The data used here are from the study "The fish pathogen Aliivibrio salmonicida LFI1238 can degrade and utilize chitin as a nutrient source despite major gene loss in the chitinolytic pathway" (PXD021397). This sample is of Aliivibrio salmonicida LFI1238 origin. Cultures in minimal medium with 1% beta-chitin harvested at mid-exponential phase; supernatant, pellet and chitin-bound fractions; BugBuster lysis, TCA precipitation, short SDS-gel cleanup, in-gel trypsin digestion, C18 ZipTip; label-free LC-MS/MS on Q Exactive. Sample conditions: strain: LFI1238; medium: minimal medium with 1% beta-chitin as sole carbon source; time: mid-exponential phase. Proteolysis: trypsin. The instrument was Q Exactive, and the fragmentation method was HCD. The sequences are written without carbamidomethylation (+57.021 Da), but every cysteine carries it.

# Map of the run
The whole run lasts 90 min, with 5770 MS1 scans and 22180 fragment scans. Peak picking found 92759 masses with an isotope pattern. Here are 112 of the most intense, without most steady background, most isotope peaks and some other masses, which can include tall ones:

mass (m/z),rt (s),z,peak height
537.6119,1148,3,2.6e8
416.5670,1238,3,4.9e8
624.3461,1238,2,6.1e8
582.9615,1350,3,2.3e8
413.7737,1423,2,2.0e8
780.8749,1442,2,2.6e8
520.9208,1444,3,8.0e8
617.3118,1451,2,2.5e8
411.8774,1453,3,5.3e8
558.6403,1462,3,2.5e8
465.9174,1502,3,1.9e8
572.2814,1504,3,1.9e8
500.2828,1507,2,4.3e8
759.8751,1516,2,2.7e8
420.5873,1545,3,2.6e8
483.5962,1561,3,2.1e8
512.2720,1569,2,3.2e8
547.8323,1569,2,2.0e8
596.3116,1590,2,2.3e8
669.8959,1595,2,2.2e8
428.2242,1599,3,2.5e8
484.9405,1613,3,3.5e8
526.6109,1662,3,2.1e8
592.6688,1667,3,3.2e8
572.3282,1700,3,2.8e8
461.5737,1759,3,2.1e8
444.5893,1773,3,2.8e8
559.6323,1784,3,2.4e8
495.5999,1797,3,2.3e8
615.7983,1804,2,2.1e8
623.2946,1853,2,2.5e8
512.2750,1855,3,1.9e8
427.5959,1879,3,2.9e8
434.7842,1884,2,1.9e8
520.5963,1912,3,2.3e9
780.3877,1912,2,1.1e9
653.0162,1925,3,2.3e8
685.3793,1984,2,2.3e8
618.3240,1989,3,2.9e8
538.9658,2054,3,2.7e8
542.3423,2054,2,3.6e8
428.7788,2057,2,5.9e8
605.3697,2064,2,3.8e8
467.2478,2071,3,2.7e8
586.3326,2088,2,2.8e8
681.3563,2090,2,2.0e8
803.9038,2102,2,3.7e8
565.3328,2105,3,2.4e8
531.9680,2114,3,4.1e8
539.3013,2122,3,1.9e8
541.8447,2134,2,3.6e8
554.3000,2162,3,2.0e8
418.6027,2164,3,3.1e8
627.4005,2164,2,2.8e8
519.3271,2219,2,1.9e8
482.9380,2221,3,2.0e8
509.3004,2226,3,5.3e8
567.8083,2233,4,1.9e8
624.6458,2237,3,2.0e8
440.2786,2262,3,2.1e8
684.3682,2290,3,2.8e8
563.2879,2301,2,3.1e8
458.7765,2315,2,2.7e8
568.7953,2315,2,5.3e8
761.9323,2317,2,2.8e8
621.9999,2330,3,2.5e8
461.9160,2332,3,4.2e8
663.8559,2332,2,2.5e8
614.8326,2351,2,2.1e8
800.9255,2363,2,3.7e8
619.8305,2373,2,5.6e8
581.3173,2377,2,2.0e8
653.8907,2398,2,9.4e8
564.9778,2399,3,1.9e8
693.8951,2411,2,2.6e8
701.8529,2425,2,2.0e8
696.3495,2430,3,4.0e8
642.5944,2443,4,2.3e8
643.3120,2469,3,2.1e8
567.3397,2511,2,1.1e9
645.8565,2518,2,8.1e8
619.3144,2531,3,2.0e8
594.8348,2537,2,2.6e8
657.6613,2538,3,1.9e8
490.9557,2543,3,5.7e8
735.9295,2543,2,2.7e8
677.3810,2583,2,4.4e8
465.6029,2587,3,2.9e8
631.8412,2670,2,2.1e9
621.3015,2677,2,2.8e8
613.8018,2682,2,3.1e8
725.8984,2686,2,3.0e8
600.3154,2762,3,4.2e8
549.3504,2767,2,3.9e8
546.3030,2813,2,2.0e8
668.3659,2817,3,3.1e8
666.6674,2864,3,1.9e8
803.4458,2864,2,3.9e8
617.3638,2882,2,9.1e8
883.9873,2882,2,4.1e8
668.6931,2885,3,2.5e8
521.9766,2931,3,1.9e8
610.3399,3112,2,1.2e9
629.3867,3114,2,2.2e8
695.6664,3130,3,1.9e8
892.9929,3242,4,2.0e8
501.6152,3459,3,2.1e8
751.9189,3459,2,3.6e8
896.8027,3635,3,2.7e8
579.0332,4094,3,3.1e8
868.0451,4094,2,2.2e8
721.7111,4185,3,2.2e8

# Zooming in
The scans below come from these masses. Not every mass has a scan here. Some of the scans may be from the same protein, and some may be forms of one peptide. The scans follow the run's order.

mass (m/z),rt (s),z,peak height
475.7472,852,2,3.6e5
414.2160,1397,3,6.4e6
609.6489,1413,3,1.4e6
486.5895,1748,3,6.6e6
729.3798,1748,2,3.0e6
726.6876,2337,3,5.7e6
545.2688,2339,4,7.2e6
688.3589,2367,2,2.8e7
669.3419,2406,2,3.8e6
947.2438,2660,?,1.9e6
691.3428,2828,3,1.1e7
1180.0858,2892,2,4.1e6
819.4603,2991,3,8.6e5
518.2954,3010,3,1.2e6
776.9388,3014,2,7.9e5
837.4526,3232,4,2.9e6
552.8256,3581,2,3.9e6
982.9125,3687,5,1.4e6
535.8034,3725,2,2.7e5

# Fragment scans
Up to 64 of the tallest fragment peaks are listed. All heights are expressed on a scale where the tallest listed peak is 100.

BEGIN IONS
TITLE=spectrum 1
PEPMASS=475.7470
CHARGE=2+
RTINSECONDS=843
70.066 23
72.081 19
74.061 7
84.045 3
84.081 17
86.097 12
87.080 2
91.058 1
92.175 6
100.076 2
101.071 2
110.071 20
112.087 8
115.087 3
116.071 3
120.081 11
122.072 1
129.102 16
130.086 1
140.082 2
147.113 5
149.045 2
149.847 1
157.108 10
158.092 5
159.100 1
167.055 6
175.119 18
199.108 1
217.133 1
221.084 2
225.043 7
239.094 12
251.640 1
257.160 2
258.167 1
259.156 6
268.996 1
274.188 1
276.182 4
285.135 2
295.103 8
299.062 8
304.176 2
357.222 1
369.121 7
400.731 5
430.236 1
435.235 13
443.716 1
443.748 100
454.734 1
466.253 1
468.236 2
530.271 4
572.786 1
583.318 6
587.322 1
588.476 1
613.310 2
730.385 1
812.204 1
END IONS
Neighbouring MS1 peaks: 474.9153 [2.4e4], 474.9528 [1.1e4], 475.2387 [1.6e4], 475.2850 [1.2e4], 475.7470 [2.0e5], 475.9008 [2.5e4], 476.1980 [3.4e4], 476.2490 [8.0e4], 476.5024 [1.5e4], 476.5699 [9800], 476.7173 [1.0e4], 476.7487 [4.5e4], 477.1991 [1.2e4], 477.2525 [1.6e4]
Leading candidate: RFPEM(+15.99)VR
Confidence: very high
Fragment annotation:
* 70.066 = P immonium
* 72.081 = V immonium
* 84.045 = E-H2O immonium
* 112.087 = R-NH3 immonium
* 120.081 = F immonium
* 157.108 = y1-H2O
* 158.092 = y1-NH3
* 175.119 = y1
* 257.160 = y2-NH3
* 274.188 = y2
* 276.182 = a2
* 304.176 = b2
* 357.222 = y3-CH4SO
* 443.748 = precursor-CH4SO^2+
* 530.271 = b4
* 583.318 = y5-CH4SO
* 613.310 = b5-CH4SO
* 730.385 = y6-CH4SO

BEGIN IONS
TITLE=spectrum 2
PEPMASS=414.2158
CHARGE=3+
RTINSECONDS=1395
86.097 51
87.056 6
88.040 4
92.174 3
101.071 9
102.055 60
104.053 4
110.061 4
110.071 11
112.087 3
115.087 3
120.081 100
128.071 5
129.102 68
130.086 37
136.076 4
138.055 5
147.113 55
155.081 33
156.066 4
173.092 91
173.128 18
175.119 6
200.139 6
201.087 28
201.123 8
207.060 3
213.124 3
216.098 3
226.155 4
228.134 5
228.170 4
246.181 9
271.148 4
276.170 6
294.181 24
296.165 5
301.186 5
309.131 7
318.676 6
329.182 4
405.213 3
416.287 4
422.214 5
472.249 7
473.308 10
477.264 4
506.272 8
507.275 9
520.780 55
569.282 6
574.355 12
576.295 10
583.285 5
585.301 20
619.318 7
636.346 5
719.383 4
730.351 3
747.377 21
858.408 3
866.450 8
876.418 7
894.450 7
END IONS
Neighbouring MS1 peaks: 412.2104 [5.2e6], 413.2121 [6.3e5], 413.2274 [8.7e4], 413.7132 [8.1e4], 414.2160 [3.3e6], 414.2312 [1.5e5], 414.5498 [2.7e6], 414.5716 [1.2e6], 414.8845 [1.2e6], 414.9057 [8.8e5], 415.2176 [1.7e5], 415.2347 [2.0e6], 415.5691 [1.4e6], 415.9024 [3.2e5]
Leading candidate: AESIRDFQFK
Confidence: very high
Fragment annotation:
* 86.097 = L/I immonium
* 88.040 = D immonium
* 101.071 = Q immonium
* 102.055 = E immonium
* 112.087 = R-NH3 immonium
* 120.081 = F immonium
* 129.102 = y1-H2O
* 130.086 = y1-NH3
* 147.113 = y1
* 173.092 = a2
* 173.128 = SI-CO internal
* 201.087 = b2
* 201.123 = SI internal
* 276.170 = y2-H2O
* 294.181 = y2
* 405.213 = y3-NH3
* 472.249 = SIRD internal
* 477.264 = y7^2+
* 520.780 = y8^2+
* 576.295 = y9-H2O^2+
* 585.301 = y9^2+
Looks chimeric with: NGHLFVTGGIVK, 3+, precursor 414.57. Ions: y2 246.181, b3 309.131, y4 416.287, b4 422.214, y5 473.308, b5 569.282, y6 574.355

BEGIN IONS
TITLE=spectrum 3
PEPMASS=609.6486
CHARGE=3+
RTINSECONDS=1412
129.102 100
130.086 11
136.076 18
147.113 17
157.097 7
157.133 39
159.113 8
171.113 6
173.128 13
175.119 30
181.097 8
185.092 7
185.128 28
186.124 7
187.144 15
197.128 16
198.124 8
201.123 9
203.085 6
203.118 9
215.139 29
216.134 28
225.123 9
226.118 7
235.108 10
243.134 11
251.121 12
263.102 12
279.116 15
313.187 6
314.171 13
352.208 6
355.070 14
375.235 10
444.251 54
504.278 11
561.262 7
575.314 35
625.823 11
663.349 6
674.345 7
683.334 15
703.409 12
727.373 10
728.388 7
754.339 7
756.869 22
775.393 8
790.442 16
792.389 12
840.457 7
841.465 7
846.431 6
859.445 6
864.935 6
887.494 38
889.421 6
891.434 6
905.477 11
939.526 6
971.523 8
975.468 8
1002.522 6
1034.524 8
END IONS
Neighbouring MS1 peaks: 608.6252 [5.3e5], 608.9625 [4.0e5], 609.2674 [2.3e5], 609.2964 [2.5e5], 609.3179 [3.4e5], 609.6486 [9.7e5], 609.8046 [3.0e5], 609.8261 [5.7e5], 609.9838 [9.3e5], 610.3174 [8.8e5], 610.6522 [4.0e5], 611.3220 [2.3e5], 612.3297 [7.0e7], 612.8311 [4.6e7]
Leading candidate: VSKFDFTDPSKAESIR
Confidence: very high
Fragment annotation:
* 159.113 = a2
* 175.119 = y1
* 313.187 = PSK internal
* 352.208 = y6^2+
* 375.235 = y3
* 444.251 = y8^2+
* 504.278 = y4
* 575.314 = y5
* 625.823 = y11^2+
* 683.334 = y12^2+
* 703.409 = y6
* 756.869 = y13^2+
* 790.442 = y7
* 887.494 = y8
* 1002.522 = y9

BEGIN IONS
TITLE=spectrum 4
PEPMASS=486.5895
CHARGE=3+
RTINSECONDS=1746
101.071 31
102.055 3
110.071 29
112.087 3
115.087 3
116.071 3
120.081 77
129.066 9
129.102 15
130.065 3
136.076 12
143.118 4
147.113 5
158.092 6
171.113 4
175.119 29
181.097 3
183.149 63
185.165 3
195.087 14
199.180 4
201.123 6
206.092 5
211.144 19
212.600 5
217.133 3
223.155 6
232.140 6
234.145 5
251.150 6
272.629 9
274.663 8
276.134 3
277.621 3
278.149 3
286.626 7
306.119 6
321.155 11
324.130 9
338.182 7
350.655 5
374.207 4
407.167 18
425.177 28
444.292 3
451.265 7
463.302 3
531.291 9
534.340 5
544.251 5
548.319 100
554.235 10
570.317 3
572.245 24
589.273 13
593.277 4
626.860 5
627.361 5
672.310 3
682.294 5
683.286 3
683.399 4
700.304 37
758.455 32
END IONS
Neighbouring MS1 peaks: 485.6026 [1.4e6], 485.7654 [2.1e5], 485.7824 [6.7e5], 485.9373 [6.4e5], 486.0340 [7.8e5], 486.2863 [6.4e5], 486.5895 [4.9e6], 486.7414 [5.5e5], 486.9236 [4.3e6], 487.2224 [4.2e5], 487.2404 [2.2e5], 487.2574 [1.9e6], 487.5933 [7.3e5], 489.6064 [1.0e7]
Leading candidate: HGETFQPIPLYR
Confidence: very high
Fragment annotation:
* 101.071 = Q immonium
* 102.055 = E immonium
* 110.071 = H immonium
* 112.087 = R-NH3 immonium
* 120.081 = F immonium
* 136.076 = Y immonium
* 158.092 = y1-NH3
* 175.119 = y1
* 183.149 = PI-CO internal
* 195.087 = b2
* 211.144 = PI internal
* 274.663 = y4^2+
* 276.134 = FQ internal
* 277.621 = b5-H2O^2+
* 286.626 = b5^2+
* 306.119 = b3-H2O
* 321.155 = y2-NH3
* 324.130 = b3
* 338.182 = y2
* 350.655 = b6^2+
* 374.207 = PLY internal
* 407.167 = b4-H2O
* 425.177 = b4
* 451.265 = y3
* 531.291 = y4-NH3
* 544.251 = a5
* 548.319 = y4
* 554.235 = b5-H2O
* 572.245 = b5
* 672.310 = a6
* 682.294 = b6-H2O
* 700.304 = b6
* 758.455 = y6

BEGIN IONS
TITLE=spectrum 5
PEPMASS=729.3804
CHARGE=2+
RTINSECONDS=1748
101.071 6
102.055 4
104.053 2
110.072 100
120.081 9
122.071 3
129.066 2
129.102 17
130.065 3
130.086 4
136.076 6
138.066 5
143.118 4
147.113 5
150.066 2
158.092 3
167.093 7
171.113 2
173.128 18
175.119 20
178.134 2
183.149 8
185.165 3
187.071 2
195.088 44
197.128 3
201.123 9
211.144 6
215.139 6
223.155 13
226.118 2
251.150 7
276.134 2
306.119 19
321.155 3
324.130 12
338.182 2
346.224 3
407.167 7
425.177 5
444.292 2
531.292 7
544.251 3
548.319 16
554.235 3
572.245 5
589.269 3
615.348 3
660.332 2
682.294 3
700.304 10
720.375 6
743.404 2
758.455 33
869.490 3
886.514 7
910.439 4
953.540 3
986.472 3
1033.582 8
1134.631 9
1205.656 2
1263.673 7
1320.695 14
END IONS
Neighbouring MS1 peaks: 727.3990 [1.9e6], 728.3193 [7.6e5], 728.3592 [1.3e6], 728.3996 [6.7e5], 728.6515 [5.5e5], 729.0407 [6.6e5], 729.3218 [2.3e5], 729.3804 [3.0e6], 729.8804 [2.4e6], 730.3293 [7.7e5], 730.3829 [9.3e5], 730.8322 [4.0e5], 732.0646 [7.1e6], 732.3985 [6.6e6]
The same neutral mass as scan 4, at another charge and at about the same time. The peaks in common include that scan's b3, b4, b5, b6, y1, y2, y4 and y6.
Leading candidate: HGETFQPIPLYR
Confidence: very high
Fragment annotation:
* 101.071 = Q immonium
* 102.055 = E immonium
* 110.072 = H immonium
* 120.081 = F immonium
* 136.076 = Y immonium
* 158.092 = y1-NH3
* 167.093 = a2
* 175.119 = y1
* 183.149 = PI-CO internal
* 187.071 = GE internal
* 195.088 = b2
* 211.144 = PI internal
* 226.118 = QP internal
* 276.134 = FQ internal
* 306.119 = b3-H2O
* 321.155 = y2-NH3
* 324.130 = b3
* 338.182 = y2
* 407.167 = b4-H2O
* 425.177 = b4
* 531.292 = y4-NH3
* 544.251 = a5
* 548.319 = y4
* 554.235 = b5-H2O
* 572.245 = b5
* 682.294 = b6-H2O
* 700.304 = b6
* 720.375 = precursor-H2O^2+
* 758.455 = y6
* 869.490 = y7-NH3
* 886.514 = y7
* 910.439 = b8
* 1033.582 = y8
* 1134.631 = y9
* 1263.673 = y10
* 1320.695 = y11

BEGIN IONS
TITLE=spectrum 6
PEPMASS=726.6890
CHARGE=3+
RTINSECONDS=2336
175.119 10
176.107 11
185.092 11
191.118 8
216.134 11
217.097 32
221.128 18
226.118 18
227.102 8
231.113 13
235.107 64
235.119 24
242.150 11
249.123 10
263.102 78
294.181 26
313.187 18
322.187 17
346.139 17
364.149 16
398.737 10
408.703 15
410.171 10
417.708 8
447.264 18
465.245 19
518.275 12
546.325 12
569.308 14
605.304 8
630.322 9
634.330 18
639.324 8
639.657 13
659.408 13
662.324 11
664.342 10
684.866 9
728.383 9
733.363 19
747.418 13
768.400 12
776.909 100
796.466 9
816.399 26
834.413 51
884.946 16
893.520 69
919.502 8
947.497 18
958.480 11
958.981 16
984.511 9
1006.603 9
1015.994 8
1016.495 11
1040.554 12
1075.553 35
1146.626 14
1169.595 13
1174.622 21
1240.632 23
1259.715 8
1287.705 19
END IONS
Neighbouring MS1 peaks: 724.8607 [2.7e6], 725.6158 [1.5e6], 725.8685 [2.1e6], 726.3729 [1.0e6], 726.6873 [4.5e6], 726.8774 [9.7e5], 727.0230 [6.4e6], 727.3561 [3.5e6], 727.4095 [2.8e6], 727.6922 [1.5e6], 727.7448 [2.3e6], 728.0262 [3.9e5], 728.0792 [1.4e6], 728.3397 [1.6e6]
Leading candidate: FDFTDPSKAESIRDFQFK
Confidence: very high
Fragment annotation:
* 235.107 = a2
* 263.102 = b2
* 294.181 = y2
* 313.187 = PSK internal
* 346.139 = DFT-H2O internal
* 364.149 = DFT internal
* 410.171 = b3
* 569.308 = y4
* 639.324 = y16^3+
* 639.657 = y16^3+ isotope
* 684.866 = y11^2+
* 728.383 = y12^2+
* 768.400 = y13-NH3^2+
* 776.909 = y13^2+
* 884.946 = y15^2+
* 958.480 = y16^2+
* 958.981 = y16^2+ isotope
* 1015.994 = y17^2+
* 1016.495 = y17^2+ isotope
* 1040.554 = y8
* 1169.595 = y9
* 1240.632 = y10

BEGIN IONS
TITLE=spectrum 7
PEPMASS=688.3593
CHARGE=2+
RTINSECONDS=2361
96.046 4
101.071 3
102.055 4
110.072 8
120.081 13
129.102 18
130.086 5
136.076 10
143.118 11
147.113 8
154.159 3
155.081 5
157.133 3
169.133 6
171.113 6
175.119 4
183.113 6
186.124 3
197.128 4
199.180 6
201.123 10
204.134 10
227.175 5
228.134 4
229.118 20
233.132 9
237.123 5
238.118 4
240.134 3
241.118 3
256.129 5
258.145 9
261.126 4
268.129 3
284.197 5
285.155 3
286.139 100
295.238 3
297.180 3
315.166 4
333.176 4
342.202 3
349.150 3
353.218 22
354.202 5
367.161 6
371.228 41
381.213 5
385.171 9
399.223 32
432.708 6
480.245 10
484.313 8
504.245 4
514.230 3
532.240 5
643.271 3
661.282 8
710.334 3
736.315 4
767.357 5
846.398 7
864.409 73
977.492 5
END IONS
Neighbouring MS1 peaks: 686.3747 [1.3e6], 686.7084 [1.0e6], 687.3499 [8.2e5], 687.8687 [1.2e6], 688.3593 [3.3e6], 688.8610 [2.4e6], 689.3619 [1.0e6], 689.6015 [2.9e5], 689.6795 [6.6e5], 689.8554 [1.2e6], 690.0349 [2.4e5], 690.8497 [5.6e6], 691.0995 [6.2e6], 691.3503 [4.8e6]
Leading candidate: none found

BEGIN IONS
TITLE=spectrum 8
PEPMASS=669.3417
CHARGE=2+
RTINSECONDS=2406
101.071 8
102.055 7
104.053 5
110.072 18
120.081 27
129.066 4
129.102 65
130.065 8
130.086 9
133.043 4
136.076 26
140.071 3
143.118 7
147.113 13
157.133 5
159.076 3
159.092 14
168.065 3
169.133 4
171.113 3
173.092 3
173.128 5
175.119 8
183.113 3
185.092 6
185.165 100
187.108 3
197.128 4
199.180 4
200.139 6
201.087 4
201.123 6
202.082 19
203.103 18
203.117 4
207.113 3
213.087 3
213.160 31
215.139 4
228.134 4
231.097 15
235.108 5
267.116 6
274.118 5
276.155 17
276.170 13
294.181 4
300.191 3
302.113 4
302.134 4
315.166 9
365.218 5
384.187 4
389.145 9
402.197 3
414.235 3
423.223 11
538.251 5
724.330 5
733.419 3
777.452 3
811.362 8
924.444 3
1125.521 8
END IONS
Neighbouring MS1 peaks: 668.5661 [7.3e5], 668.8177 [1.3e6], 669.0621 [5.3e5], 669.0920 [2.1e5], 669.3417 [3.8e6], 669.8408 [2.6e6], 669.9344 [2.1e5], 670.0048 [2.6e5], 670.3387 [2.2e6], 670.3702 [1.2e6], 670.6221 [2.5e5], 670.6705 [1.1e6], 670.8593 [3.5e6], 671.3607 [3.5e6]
Leading candidate: LVSNLSWDFKE
Confidence: very high
Fragment annotation:
* 102.055 = E immonium
* 120.081 = F immonium
* 159.092 = W immonium
* 185.165 = a2
* 213.160 = b2
* 276.155 = y2
* 300.191 = b3
* 315.166 = SNL internal
* 389.145 = SWD internal
* 402.197 = SNLS internal
* 414.235 = b4
* 423.223 = y3
* 538.251 = y4
* 724.330 = y5
* 811.362 = y6
* 924.444 = y7
* 1125.521 = y9

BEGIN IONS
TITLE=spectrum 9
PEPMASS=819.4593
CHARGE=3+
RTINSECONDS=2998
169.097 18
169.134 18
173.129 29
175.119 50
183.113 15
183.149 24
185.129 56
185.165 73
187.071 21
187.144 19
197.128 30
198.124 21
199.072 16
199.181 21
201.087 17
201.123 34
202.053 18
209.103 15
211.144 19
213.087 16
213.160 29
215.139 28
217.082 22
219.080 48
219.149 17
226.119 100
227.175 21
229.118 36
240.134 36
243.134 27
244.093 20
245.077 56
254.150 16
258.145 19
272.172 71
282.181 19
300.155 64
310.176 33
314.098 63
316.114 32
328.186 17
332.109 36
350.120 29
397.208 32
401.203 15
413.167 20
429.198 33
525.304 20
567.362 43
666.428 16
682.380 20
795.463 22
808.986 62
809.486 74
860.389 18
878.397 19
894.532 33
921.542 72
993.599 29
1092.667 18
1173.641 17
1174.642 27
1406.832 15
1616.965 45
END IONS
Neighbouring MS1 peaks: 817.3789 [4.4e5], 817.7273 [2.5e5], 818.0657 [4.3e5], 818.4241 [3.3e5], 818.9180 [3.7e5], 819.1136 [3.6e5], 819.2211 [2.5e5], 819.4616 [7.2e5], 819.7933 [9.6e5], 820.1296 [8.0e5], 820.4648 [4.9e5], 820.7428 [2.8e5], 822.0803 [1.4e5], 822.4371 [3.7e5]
Leading candidate: ALDESVPQPLADKVVVLTGTLYK
Confidence: very high
Fragment annotation:
* 185.129 = b2
* 282.181 = PLA internal
* 300.155 = b3
* 310.176 = y2
* 314.098 = DES-H2O internal
* 332.109 = DES internal
* 397.208 = PLAD internal
* 401.203 = a4
* 429.198 = b4
* 525.304 = PLADK internal
* 682.380 = y6
* 795.463 = y7
* 808.986 = y15^2+
* 809.486 = y15^2+ isotope
* 894.532 = y8
* 921.542 = y17^2+
* 993.599 = y9
* 1092.667 = y10
* 1406.832 = y13
* 1616.965 = y15

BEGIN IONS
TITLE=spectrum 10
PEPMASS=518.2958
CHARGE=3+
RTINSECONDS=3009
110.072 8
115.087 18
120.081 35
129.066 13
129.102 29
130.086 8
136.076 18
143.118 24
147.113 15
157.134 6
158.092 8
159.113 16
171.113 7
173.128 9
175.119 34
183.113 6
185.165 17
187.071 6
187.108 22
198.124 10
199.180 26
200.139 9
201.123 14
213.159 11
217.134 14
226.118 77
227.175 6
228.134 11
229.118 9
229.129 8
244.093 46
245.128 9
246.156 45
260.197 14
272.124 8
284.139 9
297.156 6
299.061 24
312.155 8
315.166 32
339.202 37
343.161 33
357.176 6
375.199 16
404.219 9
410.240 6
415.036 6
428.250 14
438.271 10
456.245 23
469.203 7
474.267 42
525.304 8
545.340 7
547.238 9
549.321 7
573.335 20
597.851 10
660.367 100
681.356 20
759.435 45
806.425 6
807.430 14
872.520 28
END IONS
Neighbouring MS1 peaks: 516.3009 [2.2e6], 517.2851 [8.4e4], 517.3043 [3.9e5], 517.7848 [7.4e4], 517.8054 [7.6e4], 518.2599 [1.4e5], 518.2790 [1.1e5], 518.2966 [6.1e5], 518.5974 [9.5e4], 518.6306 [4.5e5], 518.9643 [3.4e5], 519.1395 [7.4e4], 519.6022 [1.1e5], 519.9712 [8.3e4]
Leading candidate: AGDVIPQIVSVVEAR
Confidence: very high
Fragment annotation:
* 129.066 = b2
* 158.092 = y1-NH3
* 159.113 = VS-CO internal
* 175.119 = y1
* 185.165 = VI-CO internal
* 187.108 = VS internal
* 198.124 = PQ-CO internal
* 201.123 = VE-CO internal
* 213.159 = VI internal
* 226.118 = PQ internal
* 229.118 = VE internal
* 229.129 = y2-NH3
* 244.093 = b3
* 246.156 = y2
* 272.124 = GDV internal
* 315.166 = a4
* 339.202 = IPQ internal
* 343.161 = b4
* 375.199 = y3
* 428.250 = y8-NH3^2+
* 438.271 = VIPQ internal
* 456.245 = b5
* 474.267 = y4
* 525.304 = PQIVS internal
* 549.321 = y10^2+
* 573.335 = y5
* 660.367 = y6
* 681.356 = b7
* 759.435 = y7
* 872.520 = y8

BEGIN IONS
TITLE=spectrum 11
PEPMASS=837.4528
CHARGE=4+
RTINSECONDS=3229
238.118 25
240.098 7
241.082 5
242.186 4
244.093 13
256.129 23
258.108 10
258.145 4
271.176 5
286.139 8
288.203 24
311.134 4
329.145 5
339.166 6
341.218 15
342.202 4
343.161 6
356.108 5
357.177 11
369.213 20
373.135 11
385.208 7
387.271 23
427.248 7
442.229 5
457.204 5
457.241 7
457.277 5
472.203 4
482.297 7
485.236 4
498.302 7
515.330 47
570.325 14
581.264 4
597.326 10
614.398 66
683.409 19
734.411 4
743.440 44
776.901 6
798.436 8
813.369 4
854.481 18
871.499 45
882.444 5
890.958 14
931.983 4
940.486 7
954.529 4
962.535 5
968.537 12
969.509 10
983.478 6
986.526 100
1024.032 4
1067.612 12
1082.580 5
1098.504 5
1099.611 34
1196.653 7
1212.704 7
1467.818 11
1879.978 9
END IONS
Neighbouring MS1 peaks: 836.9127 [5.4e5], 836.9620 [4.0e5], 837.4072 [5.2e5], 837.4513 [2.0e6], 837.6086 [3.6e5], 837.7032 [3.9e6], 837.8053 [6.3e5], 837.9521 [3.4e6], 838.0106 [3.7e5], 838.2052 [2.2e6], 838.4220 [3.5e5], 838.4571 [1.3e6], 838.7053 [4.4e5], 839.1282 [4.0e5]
Leading candidate: none found

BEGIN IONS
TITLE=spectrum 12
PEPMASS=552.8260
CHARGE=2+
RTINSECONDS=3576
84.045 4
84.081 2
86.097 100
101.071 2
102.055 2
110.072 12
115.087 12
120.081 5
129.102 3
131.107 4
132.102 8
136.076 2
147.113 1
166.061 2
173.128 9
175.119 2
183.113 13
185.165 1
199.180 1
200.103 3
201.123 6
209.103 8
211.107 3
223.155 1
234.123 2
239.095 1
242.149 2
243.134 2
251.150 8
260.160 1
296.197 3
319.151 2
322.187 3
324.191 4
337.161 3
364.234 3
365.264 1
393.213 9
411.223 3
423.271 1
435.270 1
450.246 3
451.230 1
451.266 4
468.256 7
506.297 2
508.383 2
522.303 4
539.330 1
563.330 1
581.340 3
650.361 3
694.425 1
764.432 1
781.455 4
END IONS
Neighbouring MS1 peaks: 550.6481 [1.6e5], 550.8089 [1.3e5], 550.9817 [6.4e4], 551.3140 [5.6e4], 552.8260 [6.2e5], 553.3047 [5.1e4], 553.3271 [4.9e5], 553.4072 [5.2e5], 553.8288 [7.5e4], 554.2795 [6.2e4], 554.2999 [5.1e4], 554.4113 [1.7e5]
Leading candidate: (-17.03)-QVISLIHAQL
Confidence: very high
Fragment annotation:
* 84.045 = a1
* 86.097 = L/I immonium
* 101.071 = Q immonium
* 110.072 = H immonium
* 132.102 = y1
* 173.128 = IS-CO internal
* 183.113 = a2
* 200.103 = AQ internal
* 201.123 = IS internal
* 209.103 = HA internal
* 211.107 = b2
* 223.155 = IH-CO internal
* 242.149 = y2-H2O
* 243.134 = y2-NH3
* 251.150 = IH internal
* 260.160 = y2
* 296.197 = a3
* 322.187 = IHA internal
* 324.191 = b3
* 337.161 = HAQ internal
* 364.234 = LIH internal
* 393.213 = b4-H2O
* 411.223 = b4
* 435.270 = LIHA internal
* 450.246 = y4-H2O
* 451.230 = y4-NH3
* 451.266 = SLIH internal
* 468.256 = y4
* 506.297 = b5-H2O
* 581.340 = y5
* 694.425 = y6
* 764.432 = y7-NH3
* 781.455 = y7

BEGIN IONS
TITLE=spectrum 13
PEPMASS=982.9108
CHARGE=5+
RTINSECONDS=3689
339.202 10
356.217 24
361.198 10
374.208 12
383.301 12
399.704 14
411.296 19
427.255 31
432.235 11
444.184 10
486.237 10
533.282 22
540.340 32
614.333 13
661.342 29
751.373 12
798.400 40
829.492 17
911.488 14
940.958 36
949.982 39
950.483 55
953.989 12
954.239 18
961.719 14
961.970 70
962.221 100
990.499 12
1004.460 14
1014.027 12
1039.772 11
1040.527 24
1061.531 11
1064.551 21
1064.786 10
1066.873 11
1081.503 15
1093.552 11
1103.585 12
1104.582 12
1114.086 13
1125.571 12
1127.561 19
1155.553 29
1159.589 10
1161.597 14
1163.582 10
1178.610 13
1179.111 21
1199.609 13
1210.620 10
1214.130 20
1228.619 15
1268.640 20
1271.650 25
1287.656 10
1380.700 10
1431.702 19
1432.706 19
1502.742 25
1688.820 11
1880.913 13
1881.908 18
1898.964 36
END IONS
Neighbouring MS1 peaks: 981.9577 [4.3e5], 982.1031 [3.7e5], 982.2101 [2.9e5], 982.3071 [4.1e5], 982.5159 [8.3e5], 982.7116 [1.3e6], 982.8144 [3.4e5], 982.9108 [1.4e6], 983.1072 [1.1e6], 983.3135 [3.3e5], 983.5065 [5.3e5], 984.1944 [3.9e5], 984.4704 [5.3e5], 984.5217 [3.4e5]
Leading candidate: unassigned

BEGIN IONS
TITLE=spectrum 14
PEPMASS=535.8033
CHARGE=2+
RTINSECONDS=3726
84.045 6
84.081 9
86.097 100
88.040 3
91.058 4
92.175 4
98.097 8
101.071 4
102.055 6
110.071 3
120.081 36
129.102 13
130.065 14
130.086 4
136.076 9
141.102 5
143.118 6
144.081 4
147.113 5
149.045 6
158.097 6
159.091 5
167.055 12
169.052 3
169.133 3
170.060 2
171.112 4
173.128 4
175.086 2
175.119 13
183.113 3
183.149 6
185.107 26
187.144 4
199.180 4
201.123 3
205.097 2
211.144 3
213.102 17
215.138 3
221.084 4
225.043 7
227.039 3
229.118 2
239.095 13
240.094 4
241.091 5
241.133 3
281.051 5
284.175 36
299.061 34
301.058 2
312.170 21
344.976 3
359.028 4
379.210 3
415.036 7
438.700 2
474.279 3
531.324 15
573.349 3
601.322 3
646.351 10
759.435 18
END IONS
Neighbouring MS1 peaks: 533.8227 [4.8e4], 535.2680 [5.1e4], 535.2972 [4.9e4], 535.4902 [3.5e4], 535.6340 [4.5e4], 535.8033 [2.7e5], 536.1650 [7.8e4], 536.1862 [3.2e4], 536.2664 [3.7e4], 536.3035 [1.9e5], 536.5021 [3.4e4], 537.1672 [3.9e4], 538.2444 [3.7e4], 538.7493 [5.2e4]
Leading candidate: unassigned

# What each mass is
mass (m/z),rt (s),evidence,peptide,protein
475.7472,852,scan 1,RFPEM(+15.99)VR,DUF3010 domain-containing protein (B6ERL0)
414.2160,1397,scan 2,AESIRDFQFK,DUF3010 domain-containing protein (B6ERL0)
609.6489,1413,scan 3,VSKFDFTDPSKAESIR,DUF3010 domain-containing protein (B6ERL0)
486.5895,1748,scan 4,HGETFQPIPLYR,Zn-ribbon-containing protein (B6EGG9)
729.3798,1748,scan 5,HGETFQPIPLYR,Zn-ribbon-containing protein (B6EGG9)
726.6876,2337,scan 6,FDFTDPSKAESIRDFQFK,DUF3010 domain-containing protein (B6ERL0)
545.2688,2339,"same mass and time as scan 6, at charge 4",FDFTDPSKAESIRDFQFK,DUF3010 domain-containing protein (B6ERL0)
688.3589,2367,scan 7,unknown,-
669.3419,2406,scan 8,LVSNLSWDFKE,Zn-ribbon-containing protein (B6EGG9)
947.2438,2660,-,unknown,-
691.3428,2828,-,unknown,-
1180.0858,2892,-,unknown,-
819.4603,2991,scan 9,ALDESVPQPLADKVVVLTGTLYK,ligA
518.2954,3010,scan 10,AGDVIPQIVSVVEAR,ligA
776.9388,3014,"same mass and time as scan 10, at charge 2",AGDVIPQIVSVVEAR,ligA
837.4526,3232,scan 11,unknown,-
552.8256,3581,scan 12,(-17.03)-QVISLIHAQL,Exported protein (B6ELQ2)
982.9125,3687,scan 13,unknown,-
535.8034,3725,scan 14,unknown,-

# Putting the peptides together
- Scans 1, 2, 3 and 6: 4 peptides of DUF3010 domain-containing protein (VSAL_II0589, B6ERL0). These scans cover residues 32-52 and 111-117 of its 140 residues.
- Scans 4, 5 and 8: 2 peptides of Zn-ribbon-containing protein (VSAL_I0700, B6EGG9). These scans cover residues 124-135 and 247-257 of its 257 residues.
- Scans 9 and 10: 2 peptides of DNA ligase (ligA, B6EJQ6). These scans cover residues 379-393 and 587-609 of its 669 residues.